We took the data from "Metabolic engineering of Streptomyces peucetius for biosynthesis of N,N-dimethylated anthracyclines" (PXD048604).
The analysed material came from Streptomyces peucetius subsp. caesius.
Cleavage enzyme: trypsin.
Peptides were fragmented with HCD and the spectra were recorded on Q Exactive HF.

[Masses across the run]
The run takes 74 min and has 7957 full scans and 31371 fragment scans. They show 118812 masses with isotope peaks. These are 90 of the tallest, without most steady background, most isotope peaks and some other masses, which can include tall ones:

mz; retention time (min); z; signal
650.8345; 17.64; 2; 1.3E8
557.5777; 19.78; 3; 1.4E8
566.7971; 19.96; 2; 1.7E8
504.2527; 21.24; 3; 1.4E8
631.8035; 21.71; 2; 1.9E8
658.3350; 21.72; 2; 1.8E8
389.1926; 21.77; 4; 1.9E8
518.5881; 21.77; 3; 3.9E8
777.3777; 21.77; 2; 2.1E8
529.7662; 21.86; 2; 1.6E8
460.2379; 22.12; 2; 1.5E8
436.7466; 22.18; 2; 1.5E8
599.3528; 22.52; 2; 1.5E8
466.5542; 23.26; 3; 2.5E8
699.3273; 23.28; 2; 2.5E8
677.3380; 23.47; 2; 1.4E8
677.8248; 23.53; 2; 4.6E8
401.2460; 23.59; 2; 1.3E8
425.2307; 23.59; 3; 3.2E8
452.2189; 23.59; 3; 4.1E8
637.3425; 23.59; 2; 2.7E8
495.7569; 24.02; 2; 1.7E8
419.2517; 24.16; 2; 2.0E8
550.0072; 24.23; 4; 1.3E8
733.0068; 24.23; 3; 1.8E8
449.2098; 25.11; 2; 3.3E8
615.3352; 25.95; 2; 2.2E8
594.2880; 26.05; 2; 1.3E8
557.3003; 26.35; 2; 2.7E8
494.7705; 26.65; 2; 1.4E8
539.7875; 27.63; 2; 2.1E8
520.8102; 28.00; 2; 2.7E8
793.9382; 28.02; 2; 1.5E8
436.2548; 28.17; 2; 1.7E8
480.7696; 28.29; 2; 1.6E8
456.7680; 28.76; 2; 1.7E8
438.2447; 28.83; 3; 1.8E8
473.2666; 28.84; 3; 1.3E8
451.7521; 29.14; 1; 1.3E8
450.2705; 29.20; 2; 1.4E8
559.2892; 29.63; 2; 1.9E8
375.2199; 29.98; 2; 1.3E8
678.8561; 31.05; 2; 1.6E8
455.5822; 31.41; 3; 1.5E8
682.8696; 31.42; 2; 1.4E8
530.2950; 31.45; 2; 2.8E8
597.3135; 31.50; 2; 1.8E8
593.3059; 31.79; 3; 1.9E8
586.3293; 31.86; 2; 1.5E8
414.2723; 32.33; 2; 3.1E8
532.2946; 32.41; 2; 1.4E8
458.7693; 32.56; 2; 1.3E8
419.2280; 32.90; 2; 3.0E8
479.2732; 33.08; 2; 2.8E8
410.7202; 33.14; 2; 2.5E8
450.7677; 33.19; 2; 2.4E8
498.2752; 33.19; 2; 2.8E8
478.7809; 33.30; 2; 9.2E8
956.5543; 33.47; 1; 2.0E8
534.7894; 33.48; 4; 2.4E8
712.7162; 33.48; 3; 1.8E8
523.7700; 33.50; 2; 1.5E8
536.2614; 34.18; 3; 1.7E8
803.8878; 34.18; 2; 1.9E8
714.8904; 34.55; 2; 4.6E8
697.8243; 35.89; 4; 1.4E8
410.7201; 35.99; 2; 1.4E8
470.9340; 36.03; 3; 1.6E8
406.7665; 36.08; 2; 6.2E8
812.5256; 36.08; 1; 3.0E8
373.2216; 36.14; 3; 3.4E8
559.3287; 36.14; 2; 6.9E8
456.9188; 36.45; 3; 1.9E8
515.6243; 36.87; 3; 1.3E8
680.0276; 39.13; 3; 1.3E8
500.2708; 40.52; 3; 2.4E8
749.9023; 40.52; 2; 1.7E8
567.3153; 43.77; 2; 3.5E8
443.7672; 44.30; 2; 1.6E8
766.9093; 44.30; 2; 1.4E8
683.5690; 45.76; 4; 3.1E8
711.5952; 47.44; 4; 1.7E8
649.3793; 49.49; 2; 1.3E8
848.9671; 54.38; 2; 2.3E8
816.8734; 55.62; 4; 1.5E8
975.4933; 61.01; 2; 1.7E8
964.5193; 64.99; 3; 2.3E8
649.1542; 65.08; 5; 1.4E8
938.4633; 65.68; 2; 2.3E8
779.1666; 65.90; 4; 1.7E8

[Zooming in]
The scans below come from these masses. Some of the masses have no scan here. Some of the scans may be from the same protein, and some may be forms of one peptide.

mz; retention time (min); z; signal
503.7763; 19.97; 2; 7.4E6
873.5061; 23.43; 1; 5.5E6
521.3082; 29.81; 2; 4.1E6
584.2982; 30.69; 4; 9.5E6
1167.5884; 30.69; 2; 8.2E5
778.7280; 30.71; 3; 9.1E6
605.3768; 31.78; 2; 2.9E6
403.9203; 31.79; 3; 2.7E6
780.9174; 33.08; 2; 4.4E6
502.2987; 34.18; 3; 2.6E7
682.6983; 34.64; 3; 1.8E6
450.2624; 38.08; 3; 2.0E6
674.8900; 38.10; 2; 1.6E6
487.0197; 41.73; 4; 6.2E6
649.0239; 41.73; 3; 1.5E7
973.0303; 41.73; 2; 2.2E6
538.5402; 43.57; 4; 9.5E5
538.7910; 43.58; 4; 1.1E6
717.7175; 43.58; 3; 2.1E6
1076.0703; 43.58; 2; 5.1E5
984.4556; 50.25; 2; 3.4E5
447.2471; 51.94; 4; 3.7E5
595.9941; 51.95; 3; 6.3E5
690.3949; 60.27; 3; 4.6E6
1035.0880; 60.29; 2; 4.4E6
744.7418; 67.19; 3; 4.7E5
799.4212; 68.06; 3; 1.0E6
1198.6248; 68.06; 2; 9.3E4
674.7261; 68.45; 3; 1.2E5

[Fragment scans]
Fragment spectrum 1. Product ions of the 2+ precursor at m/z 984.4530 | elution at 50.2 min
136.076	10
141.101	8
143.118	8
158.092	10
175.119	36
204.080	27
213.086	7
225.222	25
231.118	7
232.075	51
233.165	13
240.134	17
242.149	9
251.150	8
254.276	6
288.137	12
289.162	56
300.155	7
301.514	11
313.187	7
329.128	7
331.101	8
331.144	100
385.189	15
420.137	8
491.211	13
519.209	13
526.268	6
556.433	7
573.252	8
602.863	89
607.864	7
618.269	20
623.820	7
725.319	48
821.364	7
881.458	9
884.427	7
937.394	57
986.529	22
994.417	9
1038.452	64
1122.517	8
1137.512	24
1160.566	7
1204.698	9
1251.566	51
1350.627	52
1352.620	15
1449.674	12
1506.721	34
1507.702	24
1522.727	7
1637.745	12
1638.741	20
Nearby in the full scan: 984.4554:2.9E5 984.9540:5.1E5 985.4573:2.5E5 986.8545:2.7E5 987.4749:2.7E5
What it could be:
  C[+57.0215]AVMGVVNVTPDSFSDGGR (confident, 99%)
Protein: Dihydropteroate synthase (folP, A0ABY6IA65)
Assignments: y1-NH3+ = 158.09, y1+ = 175.12, a2+ = 204.08, int(PD) = 213.09, int(VM) = 231.12, b2+ = 232.08, int(VMG) = 288.14, y3+ = 289.16, int(VVN) = 313.19, b3+ = 331.14, y5+ = 491.21, b5+ = 519.21, b6+ = 618.27, y7+ = 725.32, y9+ = 937.39, y10+ = 1038.45, y11+ = 1137.51, y12+ = 1251.57, y13+ = 1350.63, y14+ = 1449.67, y15+ = 1506.72, y16+ = 1637.75, y16+ isotope = 1638.74

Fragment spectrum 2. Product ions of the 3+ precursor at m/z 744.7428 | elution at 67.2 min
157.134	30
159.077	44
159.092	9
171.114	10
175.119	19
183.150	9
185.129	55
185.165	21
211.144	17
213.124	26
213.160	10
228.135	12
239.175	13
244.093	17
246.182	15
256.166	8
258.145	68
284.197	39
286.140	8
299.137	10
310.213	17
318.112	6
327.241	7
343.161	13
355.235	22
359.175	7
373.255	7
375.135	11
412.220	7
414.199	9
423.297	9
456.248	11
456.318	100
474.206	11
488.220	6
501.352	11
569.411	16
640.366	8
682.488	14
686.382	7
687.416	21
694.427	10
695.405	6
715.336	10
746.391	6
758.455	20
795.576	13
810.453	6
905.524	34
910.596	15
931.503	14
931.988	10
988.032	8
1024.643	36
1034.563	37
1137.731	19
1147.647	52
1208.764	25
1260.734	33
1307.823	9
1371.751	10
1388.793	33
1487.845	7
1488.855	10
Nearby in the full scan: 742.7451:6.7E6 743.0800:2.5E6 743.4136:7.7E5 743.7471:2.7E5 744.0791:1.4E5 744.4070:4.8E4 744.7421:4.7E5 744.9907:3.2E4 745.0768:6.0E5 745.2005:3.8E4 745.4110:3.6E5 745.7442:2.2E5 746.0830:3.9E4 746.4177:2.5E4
What it could be:
  SAVIGDAMVQILEFAGEKVVR (confident, 99%)
Assignments: b2+ = 159.08, y1+ = 175.12, int(GDA) = 244.09, b3+ = 258.15, int(AVI) = 284.20, int(IGD) = 286.14, int(DAM) = 318.11, int(KVV) = 327.24, int(QIL) = 355.24, int(MVQ) = 359.18, y3+ = 373.26, int(GDAM) = 375.14, y4+ = 501.35, y12-NH3++ = 686.38, y6+ = 687.42, y7+ = 758.46, y8+ = 905.52, y17++ = 931.50, y18++ = 988.03, y9+ = 1034.56, y10+ = 1147.65, y11+ = 1260.73, y12+ = 1388.79

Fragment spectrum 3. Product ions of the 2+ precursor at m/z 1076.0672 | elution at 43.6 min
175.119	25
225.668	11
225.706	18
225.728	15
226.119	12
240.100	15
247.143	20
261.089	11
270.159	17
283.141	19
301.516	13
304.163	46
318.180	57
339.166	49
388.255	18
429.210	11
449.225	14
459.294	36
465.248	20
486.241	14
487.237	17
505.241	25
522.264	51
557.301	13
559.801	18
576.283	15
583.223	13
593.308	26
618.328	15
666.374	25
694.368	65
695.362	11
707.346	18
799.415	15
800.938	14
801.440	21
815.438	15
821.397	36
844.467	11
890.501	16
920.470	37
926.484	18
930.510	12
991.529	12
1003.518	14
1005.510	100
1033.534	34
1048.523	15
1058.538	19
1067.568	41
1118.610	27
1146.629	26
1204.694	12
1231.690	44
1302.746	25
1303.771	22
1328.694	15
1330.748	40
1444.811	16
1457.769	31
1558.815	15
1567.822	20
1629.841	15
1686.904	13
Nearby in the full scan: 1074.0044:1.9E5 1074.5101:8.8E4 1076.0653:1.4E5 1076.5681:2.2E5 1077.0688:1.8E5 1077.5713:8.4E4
What it could be:
  LADRTHPVDLLVNNAGFGNK (confident, 99%)
Protein: SDR family oxidoreductase (OGH68_21850, A0ABY6ICB5)
Assignments: y3+ = 318.18, y4+ = 465.25, y5-NH3+ = 505.24, y5+ = 522.26, b5+ = 557.30, b10++ = 559.80, y6-NH3+ = 576.28, y6+ = 593.31, a6+ = 666.37, b6+ = 694.37, y7+ = 707.35, b15++ = 815.44, y8+ = 821.40, b8+ = 890.50, y9+ = 920.47, y17++ = 926.48, b9+ = 1005.51, y10+ = 1033.53, p-NH3++ = 1067.57, b10+ = 1118.61, y11+ = 1146.63, b11+ = 1231.69, a12+ = 1302.75, b12+ = 1330.75, b13+ = 1444.81, y14+ = 1457.77, b14+ = 1558.82, b15+ = 1629.84, b16+ = 1686.90

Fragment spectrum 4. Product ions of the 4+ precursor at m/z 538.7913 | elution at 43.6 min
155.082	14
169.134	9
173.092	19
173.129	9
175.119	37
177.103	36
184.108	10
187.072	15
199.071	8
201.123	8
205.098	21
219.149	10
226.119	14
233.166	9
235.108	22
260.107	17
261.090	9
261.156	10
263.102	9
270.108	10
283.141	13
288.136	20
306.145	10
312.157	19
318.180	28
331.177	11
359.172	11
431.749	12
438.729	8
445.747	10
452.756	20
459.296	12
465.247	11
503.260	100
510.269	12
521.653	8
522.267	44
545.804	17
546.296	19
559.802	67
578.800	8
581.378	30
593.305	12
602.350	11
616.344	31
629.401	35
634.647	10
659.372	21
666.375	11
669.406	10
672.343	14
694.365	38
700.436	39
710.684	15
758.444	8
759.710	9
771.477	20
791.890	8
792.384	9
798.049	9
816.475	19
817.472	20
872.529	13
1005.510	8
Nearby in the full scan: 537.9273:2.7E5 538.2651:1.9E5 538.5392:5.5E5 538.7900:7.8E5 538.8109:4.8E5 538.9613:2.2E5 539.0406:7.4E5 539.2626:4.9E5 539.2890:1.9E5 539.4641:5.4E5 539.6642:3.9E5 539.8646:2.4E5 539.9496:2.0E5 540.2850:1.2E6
What it could be:
  LADRTHPVDLLVNNAGFGNK isolated at M+1 (confident, 98%)
Protein: SDR family oxidoreductase (OGH68_21850, A0ABY6ICB5)
Assignments: y2+ = 261.16, int(PVD) = 312.16, y3+ = 318.18, b8++ = 445.75, y4+ = 465.25, b9++ = 503.26, y19++++ = 510.27, y5+ = 522.27, b10++ = 559.80, y6+ = 593.31, b11++ = 616.34, b6+ = 694.37, b9+ = 1005.51

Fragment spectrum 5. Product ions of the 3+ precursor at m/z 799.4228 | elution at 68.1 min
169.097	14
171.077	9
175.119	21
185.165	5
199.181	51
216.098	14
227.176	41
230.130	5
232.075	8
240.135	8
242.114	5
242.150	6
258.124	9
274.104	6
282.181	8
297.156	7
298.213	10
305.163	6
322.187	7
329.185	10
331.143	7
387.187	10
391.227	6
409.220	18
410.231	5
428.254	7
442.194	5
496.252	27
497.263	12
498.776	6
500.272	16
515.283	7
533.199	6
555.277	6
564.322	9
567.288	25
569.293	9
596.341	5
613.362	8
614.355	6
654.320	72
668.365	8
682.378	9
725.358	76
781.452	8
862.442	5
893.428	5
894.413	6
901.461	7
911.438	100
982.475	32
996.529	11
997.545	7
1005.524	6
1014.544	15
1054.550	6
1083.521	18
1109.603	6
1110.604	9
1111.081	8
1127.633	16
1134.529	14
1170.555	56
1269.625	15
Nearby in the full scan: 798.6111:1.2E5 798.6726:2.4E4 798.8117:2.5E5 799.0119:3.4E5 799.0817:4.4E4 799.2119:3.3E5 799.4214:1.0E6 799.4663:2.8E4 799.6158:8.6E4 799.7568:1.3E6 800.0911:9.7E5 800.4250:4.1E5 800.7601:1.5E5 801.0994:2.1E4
What it could be:
  ILASDLSVSQLVSTAWASASSFR (confident, 99%)
Assignments: y1+ = 175.12, a2+ = 199.18, int(SQ) = 216.10, b2+ = 227.18, int(AW-CO) = 230.13, int(QL) = 242.15, int(AW) = 258.12, int(ASD) = 274.10, b3+ = 298.21, y2-NH3+ = 305.16, y2+ = 322.19, int(LASD) = 387.19, y3+ = 409.22, int(VSQL) = 428.25, y4+ = 496.25, b5+ = 500.27, y5+ = 567.29, b6+ = 613.36, y6+ = 654.32, b7-H2O+ = 682.38, y7+ = 725.36, b8-H2O+ = 781.45, y8-H2O+ = 893.43, y8-NH3+ = 894.41, y8+ = 911.44, y9+ = 982.48, b10-H2O+ = 996.53, b10+ = 1014.54, y10+ = 1083.52, b11-NH3+ = 1110.60, b11+ = 1127.63, y11+ = 1170.56, y12+ = 1269.63

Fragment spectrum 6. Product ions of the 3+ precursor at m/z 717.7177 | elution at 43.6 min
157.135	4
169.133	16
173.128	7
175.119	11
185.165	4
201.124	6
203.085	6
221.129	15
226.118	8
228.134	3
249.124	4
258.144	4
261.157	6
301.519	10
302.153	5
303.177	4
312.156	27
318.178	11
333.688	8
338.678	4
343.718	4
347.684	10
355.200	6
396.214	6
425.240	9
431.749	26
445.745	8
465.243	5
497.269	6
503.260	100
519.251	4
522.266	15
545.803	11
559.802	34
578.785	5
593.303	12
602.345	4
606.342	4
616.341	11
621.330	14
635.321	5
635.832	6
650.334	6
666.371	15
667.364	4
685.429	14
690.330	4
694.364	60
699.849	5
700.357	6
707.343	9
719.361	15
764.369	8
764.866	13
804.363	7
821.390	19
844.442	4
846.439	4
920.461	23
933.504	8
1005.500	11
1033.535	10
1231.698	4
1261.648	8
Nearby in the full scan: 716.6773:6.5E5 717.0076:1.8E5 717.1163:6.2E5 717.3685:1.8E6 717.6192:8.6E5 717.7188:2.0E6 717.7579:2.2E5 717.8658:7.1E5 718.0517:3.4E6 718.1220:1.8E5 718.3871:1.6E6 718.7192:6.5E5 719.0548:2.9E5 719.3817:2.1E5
Same neutral mass as scan 3, in a different charge state and at about the same time. Shared peaks include that scan's y3+, y4+, y5+, y6+, y7+, y8+, y9+ and y10+.
What it could be:
  LADRTHPVDLLVNNAGFGNK (confident, 99%)
Protein: SDR family oxidoreductase (OGH68_21850, A0ABY6ICB5)
Assignments: a2+ = 157.14, y2+ = 261.16, int(PVD) = 312.16, y3+ = 318.18, b6-H2O++ = 338.68, b6++ = 347.68, b7++ = 396.21, int(PVDL) = 425.24, b8++ = 445.75, y4+ = 465.24, b9++ = 503.26, y5+ = 522.27, b10++ = 559.80, y6+ = 593.30, b11++ = 616.34, a6+ = 666.37, y7-NH3+ = 690.33, b6+ = 694.36, y7+ = 707.34, y8-NH3+ = 804.36, y8+ = 821.39, y9+ = 920.46, b9+ = 1005.50, y10+ = 1033.54, b11+ = 1231.70, y12+ = 1261.65

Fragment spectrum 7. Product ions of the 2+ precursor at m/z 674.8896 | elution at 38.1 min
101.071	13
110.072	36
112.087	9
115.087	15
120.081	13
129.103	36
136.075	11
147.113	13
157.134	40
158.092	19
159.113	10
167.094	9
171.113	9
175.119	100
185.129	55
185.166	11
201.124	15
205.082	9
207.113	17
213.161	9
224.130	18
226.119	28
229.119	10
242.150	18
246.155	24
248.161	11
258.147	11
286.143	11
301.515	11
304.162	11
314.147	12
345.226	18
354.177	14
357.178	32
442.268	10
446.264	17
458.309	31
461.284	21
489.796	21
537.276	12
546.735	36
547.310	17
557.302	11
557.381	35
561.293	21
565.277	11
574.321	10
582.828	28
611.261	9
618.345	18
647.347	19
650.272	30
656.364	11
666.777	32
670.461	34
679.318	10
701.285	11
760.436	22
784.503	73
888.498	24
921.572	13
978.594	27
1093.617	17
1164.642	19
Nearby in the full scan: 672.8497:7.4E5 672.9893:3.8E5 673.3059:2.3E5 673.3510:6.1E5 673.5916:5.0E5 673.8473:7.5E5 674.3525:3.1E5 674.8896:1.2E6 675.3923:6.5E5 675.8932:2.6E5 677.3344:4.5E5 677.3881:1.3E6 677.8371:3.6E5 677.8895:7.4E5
What it could be:
  LAADGHNLVLVAR (confident, 99%)
Protein: SDR family oxidoreductase (OGH68_21850, A0ABY6ICB5)
Assignments: immonium H = 110.07, immonium R-NH3 = 112.09, a2+ = 157.13, y1-NH3+ = 158.09, int(VA) = 171.11, y1+ = 175.12, b2+ = 185.13, int(LV-CO) = 185.17, int(LV) = 213.16, y2+ = 246.16, y3+ = 345.23, y4+ = 458.31, y8++ = 461.28, y9++ = 489.80, a6+ = 537.28, y10++ = 547.31, y5+ = 557.38, b6+ = 565.28, y11-NH3++ = 574.32, y11++ = 582.83, y12++ = 618.35, y6+ = 670.46, b7+ = 679.32, y7+ = 784.50, y8+ = 921.57, y9+ = 978.59, y10+ = 1093.62, y11+ = 1164.64

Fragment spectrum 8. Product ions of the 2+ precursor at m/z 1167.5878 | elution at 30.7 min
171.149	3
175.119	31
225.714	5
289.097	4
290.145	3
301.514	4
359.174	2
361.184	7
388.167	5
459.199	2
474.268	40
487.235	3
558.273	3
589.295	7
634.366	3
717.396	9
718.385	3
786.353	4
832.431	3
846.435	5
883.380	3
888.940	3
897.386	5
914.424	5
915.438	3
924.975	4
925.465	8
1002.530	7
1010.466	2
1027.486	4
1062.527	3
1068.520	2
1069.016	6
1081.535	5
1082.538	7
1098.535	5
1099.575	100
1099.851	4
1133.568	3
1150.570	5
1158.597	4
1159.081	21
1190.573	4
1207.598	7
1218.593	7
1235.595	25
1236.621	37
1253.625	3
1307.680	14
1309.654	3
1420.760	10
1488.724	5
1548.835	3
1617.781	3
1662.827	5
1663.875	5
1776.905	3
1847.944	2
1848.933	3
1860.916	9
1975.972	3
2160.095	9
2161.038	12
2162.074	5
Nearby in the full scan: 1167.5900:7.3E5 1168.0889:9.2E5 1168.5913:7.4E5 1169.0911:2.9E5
What it could be:
  VVC[+57.0215]GAANNQLAHPGVEKDLADR (confident, 99%)
Assignments: a2+ = 171.15, y1+ = 175.12, int(C[+57.0215]GA) = 289.10, y2+ = 290.15, b3+ = 359.17, y3+ = 361.18, int(VC[+57.0215]GA) = 388.17, y4+ = 474.27, b5+ = 487.24, b6+ = 558.27, y5+ = 589.30, y6+ = 717.40, b8+ = 786.35, y7+ = 846.44, y16++ = 888.94, b9-NH3+ = 897.39, b9+ = 914.42, y9+ = 1002.53, b10-NH3+ = 1010.47, b10+ = 1027.49, y20++ = 1068.52, y10-NH3+ = 1082.54, b11+ = 1098.54, y10+ = 1099.58, p-H2O++ = 1158.60, p-NH3++ = 1159.08, a12+ = 1207.60, b12+ = 1235.60, y11+ = 1236.62, y12+ = 1307.68, y13+ = 1420.76, b15+ = 1488.72, y14+ = 1548.84, b16+ = 1617.78, y15+ = 1662.83, y16+ = 1776.91, y17+ = 1847.94, y17+ isotope = 1848.93, b18+ = 1860.92, y19+ = 1975.97

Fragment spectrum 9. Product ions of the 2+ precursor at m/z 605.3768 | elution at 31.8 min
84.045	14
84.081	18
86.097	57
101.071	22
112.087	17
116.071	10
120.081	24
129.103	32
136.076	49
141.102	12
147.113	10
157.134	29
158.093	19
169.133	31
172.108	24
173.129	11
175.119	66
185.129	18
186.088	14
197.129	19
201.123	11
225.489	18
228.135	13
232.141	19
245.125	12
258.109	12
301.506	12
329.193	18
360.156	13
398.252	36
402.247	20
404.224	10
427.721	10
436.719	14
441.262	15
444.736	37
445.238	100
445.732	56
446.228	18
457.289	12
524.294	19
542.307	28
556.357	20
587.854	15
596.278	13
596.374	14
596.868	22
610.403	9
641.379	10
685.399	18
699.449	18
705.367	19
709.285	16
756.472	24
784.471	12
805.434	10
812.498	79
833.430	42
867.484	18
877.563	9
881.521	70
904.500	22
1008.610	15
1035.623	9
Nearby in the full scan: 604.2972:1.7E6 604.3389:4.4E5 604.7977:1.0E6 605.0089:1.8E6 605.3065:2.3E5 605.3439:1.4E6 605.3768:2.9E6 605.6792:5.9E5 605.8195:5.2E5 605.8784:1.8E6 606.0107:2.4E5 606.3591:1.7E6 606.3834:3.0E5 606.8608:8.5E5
What it could be:
  ALGRPVLVAASR (probable, 90%)
Protein: Dihydropteroate synthase (folP, A0ABY6IA65)
Assignments: immonium L/I = 86.10, immonium R-NH3 = 112.09, a2+ = 157.13, y1-NH3+ = 158.09, y1+ = 175.12, b2+ = 185.13, y2-NH3+ = 245.13, b4+ = 398.25, y4+ = 404.22, p-H2O++ = 596.37, p-NH3++ = 596.87, y8+ = 812.50, b9+ = 877.56, b11+ = 1035.62
Probable second peptide in the scan: RVGGATYQVPVEVKPGR (3+), giving y2+ = 232.14, y3+ = 329.19, y4+ = 457.29, b6+ = 542.31, y5+ = 556.36, y6+ = 685.40, b7+ = 705.37, y7+ = 784.47, b8+ = 833.43, y8+ = 881.52

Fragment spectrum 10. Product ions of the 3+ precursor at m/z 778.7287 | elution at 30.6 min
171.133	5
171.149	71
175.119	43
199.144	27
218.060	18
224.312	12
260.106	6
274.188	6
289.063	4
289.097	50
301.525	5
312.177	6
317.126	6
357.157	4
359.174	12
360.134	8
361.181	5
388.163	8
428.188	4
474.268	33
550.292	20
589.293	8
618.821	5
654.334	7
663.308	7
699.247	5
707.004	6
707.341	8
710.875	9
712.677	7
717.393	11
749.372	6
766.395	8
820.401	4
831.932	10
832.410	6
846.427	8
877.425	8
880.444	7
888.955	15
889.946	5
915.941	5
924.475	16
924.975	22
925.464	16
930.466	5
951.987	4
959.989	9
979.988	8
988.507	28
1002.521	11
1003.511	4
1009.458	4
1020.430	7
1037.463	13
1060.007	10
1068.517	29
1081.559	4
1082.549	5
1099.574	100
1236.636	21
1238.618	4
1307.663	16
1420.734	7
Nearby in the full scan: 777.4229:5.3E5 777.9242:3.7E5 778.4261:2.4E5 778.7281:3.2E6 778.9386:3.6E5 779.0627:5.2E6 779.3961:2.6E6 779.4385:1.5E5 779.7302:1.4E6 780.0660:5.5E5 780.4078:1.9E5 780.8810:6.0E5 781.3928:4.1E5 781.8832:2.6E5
Same neutral mass as scan 8, at another charge and at about the same time. Shared peaks include scan 8's y7+, y9+, y10+, y11+, y12+, y13+, y16++ and y20++.
What it could be:
  VVC[+57.0215]GAANNQLAHPGVEKDLADR (confident, 99%)
Assignments: a2+ = 171.15, y1+ = 175.12, b2+ = 199.14, int(C[+57.0215]G) = 218.06, int(VC[+57.0215]) = 260.11, int(C[+57.0215]GA) = 289.10, int(VC[+57.0215]G) = 317.13, b3+ = 359.17, int(C[+57.0215]GAA) = 360.13, y3+ = 361.18, int(VC[+57.0215]GA) = 388.16, int(ANNQ) = 428.19, y4+ = 474.27, y10++ = 550.29, y5+ = 589.29, y11++ = 618.82, y12++ = 654.33, y13++ = 710.88, y20+++ = 712.68, y6+ = 717.39, y14-NH3++ = 766.40, y15++ = 831.93, y7+ = 846.43, y16-NH3++ = 880.44, y16++ = 888.96, y17++ = 924.48, y17++ isotope = 924.98, y18++ = 959.99, y19-NH3++ = 979.99, y19++ = 988.51, y9+ = 1002.52, y20-NH3++ = 1060.01, y20++ = 1068.52, y10-H2O+ = 1081.56, y10-NH3+ = 1082.55, y10+ = 1099.57, y11+ = 1236.64, y12+ = 1307.66, y13+ = 1420.73

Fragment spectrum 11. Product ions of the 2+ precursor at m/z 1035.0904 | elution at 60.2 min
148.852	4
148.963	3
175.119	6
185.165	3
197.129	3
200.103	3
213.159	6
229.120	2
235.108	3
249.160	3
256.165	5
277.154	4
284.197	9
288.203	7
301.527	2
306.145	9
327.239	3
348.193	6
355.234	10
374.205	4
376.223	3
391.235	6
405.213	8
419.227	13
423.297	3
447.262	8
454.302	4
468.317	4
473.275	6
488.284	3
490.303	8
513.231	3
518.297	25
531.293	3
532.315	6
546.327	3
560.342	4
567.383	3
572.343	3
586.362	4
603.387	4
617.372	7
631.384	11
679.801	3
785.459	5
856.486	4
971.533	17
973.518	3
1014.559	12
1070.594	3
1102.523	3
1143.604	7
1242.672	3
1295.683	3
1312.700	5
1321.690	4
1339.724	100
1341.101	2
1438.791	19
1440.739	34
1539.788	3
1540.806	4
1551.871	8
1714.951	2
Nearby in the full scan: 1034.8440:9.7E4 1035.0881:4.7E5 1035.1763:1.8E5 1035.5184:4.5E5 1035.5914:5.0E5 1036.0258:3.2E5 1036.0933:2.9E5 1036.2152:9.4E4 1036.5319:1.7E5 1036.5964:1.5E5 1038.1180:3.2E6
What it could be:
  VLAAYIVPVEGTAPTVAELR (confident, 99%)
Assignments: y1+ = 175.12, a2+ = 185.17, int(VP) = 197.13, b2+ = 213.16, int(VE) = 229.12, int(AY) = 235.11, int(YI-CO) = 249.16, int(LAA) = 256.17, int(YI) = 277.15, b3+ = 284.20, y2+ = 288.20, int(AAY) = 306.15, a4+ = 327.24, int(AYI) = 348.19, b4+ = 355.23, int(YIV) = 376.22, int(LAAY) = 419.23, int(AYIV) = 447.26, int(YIVP) = 473.28, y4+ = 488.28, a5+ = 490.30, b5+ = 518.30, a6+ = 603.39, b6+ = 631.38, y7+ = 785.46, y8+ = 856.49, y10+ = 1014.56, y11+ = 1143.60, y12+ = 1242.67, y13+ = 1339.72, y14+ = 1438.79, y15+ = 1551.87, y16+ = 1714.95

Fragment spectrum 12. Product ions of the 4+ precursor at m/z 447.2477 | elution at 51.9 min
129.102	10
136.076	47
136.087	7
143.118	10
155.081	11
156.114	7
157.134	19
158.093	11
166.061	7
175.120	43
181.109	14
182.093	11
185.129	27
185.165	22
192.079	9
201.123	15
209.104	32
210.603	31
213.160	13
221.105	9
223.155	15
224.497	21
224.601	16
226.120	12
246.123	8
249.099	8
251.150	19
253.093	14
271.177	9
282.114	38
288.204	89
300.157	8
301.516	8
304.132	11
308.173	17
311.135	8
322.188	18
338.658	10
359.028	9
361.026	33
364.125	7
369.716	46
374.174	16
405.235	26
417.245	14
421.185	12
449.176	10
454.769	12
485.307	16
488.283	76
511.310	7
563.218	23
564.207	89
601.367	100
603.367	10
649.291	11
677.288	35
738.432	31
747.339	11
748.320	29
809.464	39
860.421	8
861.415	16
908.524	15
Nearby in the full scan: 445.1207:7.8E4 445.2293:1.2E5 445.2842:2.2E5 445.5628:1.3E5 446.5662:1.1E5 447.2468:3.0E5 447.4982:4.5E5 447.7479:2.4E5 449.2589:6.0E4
What it could be:
  QAEHDLALVAHIAELR (confident, 99%)
Protein: Dihydropteroate synthase (folP, A0ABY6IA65)
Assignments: int(LA-CO) = 157.13, y1-NH3+ = 158.09, y1+ = 175.12, int(AH-CO) = 181.11, b2-H2O+ = 182.09, int(LA) = 185.13, int(LV-CO) = 185.17, int(AH) = 209.10, int(LV) = 213.16, int(HI-CO) = 223.16, b4-H2O++ = 224.60, int(HI) = 251.15, int(HD) = 253.09, y2-NH3+ = 271.18, b5-H2O++ = 282.11, y2+ = 288.20, int(DLA) = 300.16, int(VAH) = 308.17, b3-H2O+ = 311.14, int(AHI) = 322.19, b6-H2O++ = 338.66, y6++ = 369.72, b7-H2O++ = 374.17, y7++ = 405.24, y3+ = 417.25, b4-NH3+ = 449.18, y8++ = 454.77, y4+ = 488.28, y9++ = 511.31, b5-H2O+ = 563.22, b5-NH3+ = 564.21, y5+ = 601.37, y11++ = 603.37, b6-NH3+ = 677.29, y6+ = 738.43, b7-H2O+ = 747.34, b7-NH3+ = 748.32, y7+ = 809.46, b8-H2O+ = 860.42, b8-NH3+ = 861.42, y8+ = 908.52

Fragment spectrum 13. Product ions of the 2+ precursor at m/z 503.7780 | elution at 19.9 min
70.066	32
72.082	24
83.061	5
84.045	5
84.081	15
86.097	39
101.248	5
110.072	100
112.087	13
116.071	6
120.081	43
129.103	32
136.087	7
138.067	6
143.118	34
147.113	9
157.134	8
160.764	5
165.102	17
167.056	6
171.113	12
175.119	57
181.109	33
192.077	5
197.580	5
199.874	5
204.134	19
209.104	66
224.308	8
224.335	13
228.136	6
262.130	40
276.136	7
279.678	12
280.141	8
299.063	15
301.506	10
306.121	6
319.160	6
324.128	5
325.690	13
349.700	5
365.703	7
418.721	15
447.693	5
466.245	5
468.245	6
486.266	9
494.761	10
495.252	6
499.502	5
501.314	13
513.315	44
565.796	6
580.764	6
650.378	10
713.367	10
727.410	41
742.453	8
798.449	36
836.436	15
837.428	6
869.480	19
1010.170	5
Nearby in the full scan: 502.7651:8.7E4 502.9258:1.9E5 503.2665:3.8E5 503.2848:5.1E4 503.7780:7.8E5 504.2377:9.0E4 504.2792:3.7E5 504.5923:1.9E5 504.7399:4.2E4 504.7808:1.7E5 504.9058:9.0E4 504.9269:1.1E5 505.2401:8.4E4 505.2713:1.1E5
What it could be:
  HAAPEGVAVR (confident, 99%)
Assignments: immonium P = 70.07, immonium V = 72.08, immonium E-H2O = 84.05, immonium H = 110.07, immonium R-NH3 = 112.09, int(VA-CO) = 143.12, int(VA) = 171.11, y1+ = 175.12, a2+ = 181.11, b2+ = 209.10, int(GVA) = 228.14, b3-H2O+ = 262.13, b3+ = 280.14, y5+ = 501.31, y7+ = 727.41, y8+ = 798.45, y9+ = 869.48

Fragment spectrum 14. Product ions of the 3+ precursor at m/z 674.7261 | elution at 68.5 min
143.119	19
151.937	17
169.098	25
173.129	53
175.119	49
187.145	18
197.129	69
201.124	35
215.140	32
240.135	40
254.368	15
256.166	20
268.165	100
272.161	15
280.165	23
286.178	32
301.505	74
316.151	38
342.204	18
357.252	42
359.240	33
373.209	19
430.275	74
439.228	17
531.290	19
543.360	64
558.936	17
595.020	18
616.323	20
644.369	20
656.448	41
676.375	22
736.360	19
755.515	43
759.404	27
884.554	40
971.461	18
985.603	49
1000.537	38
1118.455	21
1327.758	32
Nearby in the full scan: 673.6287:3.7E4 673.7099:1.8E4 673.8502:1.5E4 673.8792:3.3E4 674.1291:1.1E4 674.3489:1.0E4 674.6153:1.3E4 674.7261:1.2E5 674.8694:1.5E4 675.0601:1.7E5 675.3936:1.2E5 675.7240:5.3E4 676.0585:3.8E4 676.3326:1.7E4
What it could be:
  LTAVPAAAGADVTEVLLAALR (confident, 99%)
Assignments: int(PA) = 169.10, int(VT-CO) = 173.13, y1+ = 175.12, a2+ = 187.15, b2-H2O+ = 197.13, int(VT) = 201.12, b2+ = 215.14, int(PAA) = 240.14, int(LAA) = 256.17, b3-H2O+ = 268.17, int(TAV) = 272.16, b3+ = 286.18, int(DVT) = 316.15, int(EVL) = 342.20, y3+ = 359.24, y4+ = 430.28, int(PAAAGA) = 439.23, y5+ = 543.36, y6+ = 656.45, y7+ = 755.52, y8+ = 884.55, y9+ = 985.60, y13+ = 1327.76

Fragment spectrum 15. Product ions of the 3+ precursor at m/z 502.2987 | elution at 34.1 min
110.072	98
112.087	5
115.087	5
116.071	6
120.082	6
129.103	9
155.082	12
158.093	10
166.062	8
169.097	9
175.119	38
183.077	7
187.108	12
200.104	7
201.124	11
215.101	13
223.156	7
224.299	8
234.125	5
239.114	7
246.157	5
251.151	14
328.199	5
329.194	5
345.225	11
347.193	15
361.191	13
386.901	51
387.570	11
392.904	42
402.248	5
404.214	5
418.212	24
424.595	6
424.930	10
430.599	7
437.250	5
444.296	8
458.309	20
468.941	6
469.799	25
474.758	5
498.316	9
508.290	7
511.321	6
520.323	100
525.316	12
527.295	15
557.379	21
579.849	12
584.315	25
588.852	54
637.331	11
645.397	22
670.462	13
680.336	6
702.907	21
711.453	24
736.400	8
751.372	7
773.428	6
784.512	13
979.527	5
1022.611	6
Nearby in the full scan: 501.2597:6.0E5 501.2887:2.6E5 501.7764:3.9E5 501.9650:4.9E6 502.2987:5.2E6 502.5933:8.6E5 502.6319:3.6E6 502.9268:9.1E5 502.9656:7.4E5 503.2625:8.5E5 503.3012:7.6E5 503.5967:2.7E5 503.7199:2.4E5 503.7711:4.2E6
Relative to scan 7, the neutral mass is about 156.11 Da heavier. The peaks in common include scan 7's y1+, y2+, y3+, y4+, y5+, y6+ and y7+.
What it could be:
  RLAADGHNLVLVAR (confident, 99%)
Protein: SDR family oxidoreductase (OGH68_21850, A0ABY6ICB5)
Assignments: immonium H = 110.07, immonium R-NH3 = 112.09, y1-NH3+ = 158.09, y1+ = 175.12, y2+ = 246.16, y3-NH3+ = 328.20, y3+ = 345.23, b7++ = 361.19, b8++ = 418.21, y4+ = 458.31, b9++ = 474.76, b5+ = 527.30, y5+ = 557.38, b6+ = 584.32, y6+ = 670.46, y7+ = 784.51

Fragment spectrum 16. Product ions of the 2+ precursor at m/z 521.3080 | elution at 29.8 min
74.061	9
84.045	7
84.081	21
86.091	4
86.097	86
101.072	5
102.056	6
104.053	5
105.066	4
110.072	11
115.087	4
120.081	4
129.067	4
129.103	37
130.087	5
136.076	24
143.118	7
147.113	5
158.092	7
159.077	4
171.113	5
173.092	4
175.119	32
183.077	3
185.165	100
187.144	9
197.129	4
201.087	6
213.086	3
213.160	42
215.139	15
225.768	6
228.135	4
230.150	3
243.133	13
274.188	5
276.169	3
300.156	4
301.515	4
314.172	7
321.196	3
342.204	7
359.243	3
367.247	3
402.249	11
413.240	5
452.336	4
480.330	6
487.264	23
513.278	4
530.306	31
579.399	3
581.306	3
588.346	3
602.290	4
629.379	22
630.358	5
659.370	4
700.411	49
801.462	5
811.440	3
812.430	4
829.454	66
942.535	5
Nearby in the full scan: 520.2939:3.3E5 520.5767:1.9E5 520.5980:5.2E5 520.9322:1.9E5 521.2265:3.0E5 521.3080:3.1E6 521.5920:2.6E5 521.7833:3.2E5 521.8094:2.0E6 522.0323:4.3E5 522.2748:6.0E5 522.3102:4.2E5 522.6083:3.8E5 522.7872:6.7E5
What it could be:
  VLEAVQQVR (confident, 99%)
Assignments: immonium E-H2O = 84.05, immonium L/I = 86.10, immonium Q = 101.07, immonium E = 102.06, int(AV-CO) = 143.12, y1-NH3+ = 158.09, int(AV) = 171.11, int(EA-CO) = 173.09, y1+ = 175.12, int(EA-H2O) = 183.08, a2+ = 185.17, int(EA) = 201.09, b2+ = 213.16, int(LE-CO) = 215.14, int(VQ) = 228.14, int(LE) = 243.13, y2+ = 274.19, int(EAV) = 300.16, int(LEA) = 314.17, b3+ = 342.20, y3+ = 402.25, b4+ = 413.24, y4-NH3+ = 513.28, y4+ = 530.31, y5+ = 629.38, y6+ = 700.41, y7-H2O+ = 811.44, y7-NH3+ = 812.43, y7+ = 829.45, y8+ = 942.54

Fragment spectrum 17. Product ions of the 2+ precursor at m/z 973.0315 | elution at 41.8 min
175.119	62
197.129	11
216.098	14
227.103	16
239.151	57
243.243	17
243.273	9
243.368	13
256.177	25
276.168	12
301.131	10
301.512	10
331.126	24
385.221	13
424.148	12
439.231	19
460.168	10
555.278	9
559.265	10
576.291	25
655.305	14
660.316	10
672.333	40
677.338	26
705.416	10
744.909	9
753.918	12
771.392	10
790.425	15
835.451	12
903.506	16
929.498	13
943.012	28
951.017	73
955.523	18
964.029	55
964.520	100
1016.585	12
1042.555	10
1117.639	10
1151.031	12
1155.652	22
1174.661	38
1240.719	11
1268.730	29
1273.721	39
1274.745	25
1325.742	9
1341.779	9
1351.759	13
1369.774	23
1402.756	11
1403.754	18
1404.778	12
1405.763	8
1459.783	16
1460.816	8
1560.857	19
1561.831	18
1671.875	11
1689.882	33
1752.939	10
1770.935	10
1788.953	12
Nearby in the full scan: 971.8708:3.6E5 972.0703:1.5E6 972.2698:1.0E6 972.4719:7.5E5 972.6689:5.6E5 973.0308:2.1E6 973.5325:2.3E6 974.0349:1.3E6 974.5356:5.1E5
What it could be:
  VRETGEVGTLLITHYTR (confident, 99%)
Assignments: y1+ = 175.12, b2-NH3+ = 239.15, b2+ = 256.18, y2+ = 276.17, int(HY) = 301.13, b3+ = 385.22, y3+ = 439.23, y4-NH3+ = 559.27, y4+ = 576.29, b6-NH3+ = 655.31, y5-NH3+ = 660.32, b6+ = 672.33, y5+ = 677.34, b14-H2O++ = 744.91, b14++ = 753.92, y6+ = 790.43, b15++ = 835.45, y7+ = 903.51, p-H2O++ = 964.03, p-NH3++ = 964.52, y8+ = 1016.59, b10+ = 1042.56, y9+ = 1117.64, y10+ = 1174.66, b12+ = 1268.73, y11+ = 1273.72, a13+ = 1341.78, b13-H2O+ = 1351.76, b13+ = 1369.77, y13+ = 1459.78, y15-H2O+ = 1671.88, y15+ = 1689.88, b16-H2O+ = 1752.94, b16+ = 1770.94

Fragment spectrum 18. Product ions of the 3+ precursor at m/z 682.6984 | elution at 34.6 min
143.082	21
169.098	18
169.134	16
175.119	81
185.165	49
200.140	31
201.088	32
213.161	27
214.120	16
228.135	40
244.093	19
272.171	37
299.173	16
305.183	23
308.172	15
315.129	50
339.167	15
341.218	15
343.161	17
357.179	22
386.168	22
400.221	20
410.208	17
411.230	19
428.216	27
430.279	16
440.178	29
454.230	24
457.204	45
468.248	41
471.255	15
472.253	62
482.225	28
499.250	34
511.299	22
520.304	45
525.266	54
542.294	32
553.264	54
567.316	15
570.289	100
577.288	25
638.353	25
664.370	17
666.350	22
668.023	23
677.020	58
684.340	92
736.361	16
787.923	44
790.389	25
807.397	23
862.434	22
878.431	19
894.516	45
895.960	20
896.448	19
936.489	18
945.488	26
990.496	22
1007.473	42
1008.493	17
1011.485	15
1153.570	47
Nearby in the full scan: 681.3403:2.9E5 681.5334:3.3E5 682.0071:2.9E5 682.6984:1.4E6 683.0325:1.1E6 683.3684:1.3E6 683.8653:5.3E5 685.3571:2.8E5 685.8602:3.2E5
What it could be:
  RVTDTYAAEQPVRELAAR (confident, 99%)
Assignments: y1+ = 175.12, y4+ = 430.28, int(EQPV) = 454.23, b4+ = 472.25, y9-H2O++ = 511.30, y9++ = 520.30, y5-NH3+ = 542.29, p-NH3+++ = 677.02, b6+ = 736.36, y14++ = 787.92, b7-NH3+ = 790.39, b7+ = 807.40, b8+ = 878.43, y8-NH3+ = 894.52, y16++ = 895.96, b17++ = 936.49, y17++ = 945.49, b9+ = 1007.47

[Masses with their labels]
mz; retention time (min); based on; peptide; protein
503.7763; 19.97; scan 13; HAAPEGVAVR; -
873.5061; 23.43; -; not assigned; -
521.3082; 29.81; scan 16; VLEAVQQVR; -
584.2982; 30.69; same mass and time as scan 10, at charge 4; VVC[+57.0215]GAANNQLAHPGVEKDLADR; -
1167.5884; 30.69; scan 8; VVC[+57.0215]GAANNQLAHPGVEKDLADR; -
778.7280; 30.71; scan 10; VVC[+57.0215]GAANNQLAHPGVEKDLADR; -
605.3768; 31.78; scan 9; ALGRPVLVAASR; folP
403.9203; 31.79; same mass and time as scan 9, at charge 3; ALGRPVLVAASR; folP
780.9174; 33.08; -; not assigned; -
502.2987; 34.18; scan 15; RLAADGHNLVLVAR; SDR family oxidoreductase (A0ABY6ICB5)
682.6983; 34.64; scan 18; RVTDTYAAEQPVRELAAR; -
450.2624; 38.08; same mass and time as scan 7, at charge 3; LAADGHNLVLVAR; SDR family oxidoreductase (A0ABY6ICB5)
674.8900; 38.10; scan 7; LAADGHNLVLVAR; SDR family oxidoreductase (A0ABY6ICB5)
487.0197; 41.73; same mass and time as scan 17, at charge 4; VRETGEVGTLLITHYTR; -
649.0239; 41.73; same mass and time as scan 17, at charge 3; VRETGEVGTLLITHYTR; -
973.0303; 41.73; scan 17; VRETGEVGTLLITHYTR; -
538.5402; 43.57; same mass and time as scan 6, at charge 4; LADRTHPVDLLVNNAGFGNK; SDR family oxidoreductase (A0ABY6ICB5)
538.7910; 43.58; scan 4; LADRTHPVDLLVNNAGFGNK isolated at M+1; SDR family oxidoreductase (A0ABY6ICB5)
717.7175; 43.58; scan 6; LADRTHPVDLLVNNAGFGNK; SDR family oxidoreductase (A0ABY6ICB5)
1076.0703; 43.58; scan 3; LADRTHPVDLLVNNAGFGNK; SDR family oxidoreductase (A0ABY6ICB5)
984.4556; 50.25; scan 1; C[+57.0215]AVMGVVNVTPDSFSDGGR; folP
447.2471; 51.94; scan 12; QAEHDLALVAHIAELR; folP
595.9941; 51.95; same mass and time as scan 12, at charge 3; QAEHDLALVAHIAELR; folP
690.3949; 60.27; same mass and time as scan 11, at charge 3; VLAAYIVPVEGTAPTVAELR; -
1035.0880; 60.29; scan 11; VLAAYIVPVEGTAPTVAELR; -
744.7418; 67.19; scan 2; SAVIGDAMVQILEFAGEKVVR; -
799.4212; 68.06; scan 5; ILASDLSVSQLVSTAWASASSFR; -
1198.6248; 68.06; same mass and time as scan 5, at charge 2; ILASDLSVSQLVSTAWASASSFR; -
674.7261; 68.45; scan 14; LTAVPAAAGADVTEVLLAALR; -

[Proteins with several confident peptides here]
- Scans 1, 9 and 12: 3 peptides of Dihydropteroate synthase (folP, A0ABY6IA65). These scans cover residues 19-37 and 197-224 of its 285 residues.
- Scans 3, 4, 6, 7 and 15: 3 peptides of SDR family oxidoreductase (OGH68_21850, A0ABY6ICB5). These scans cover residues 20-33 and 73-92 of its 257 residues.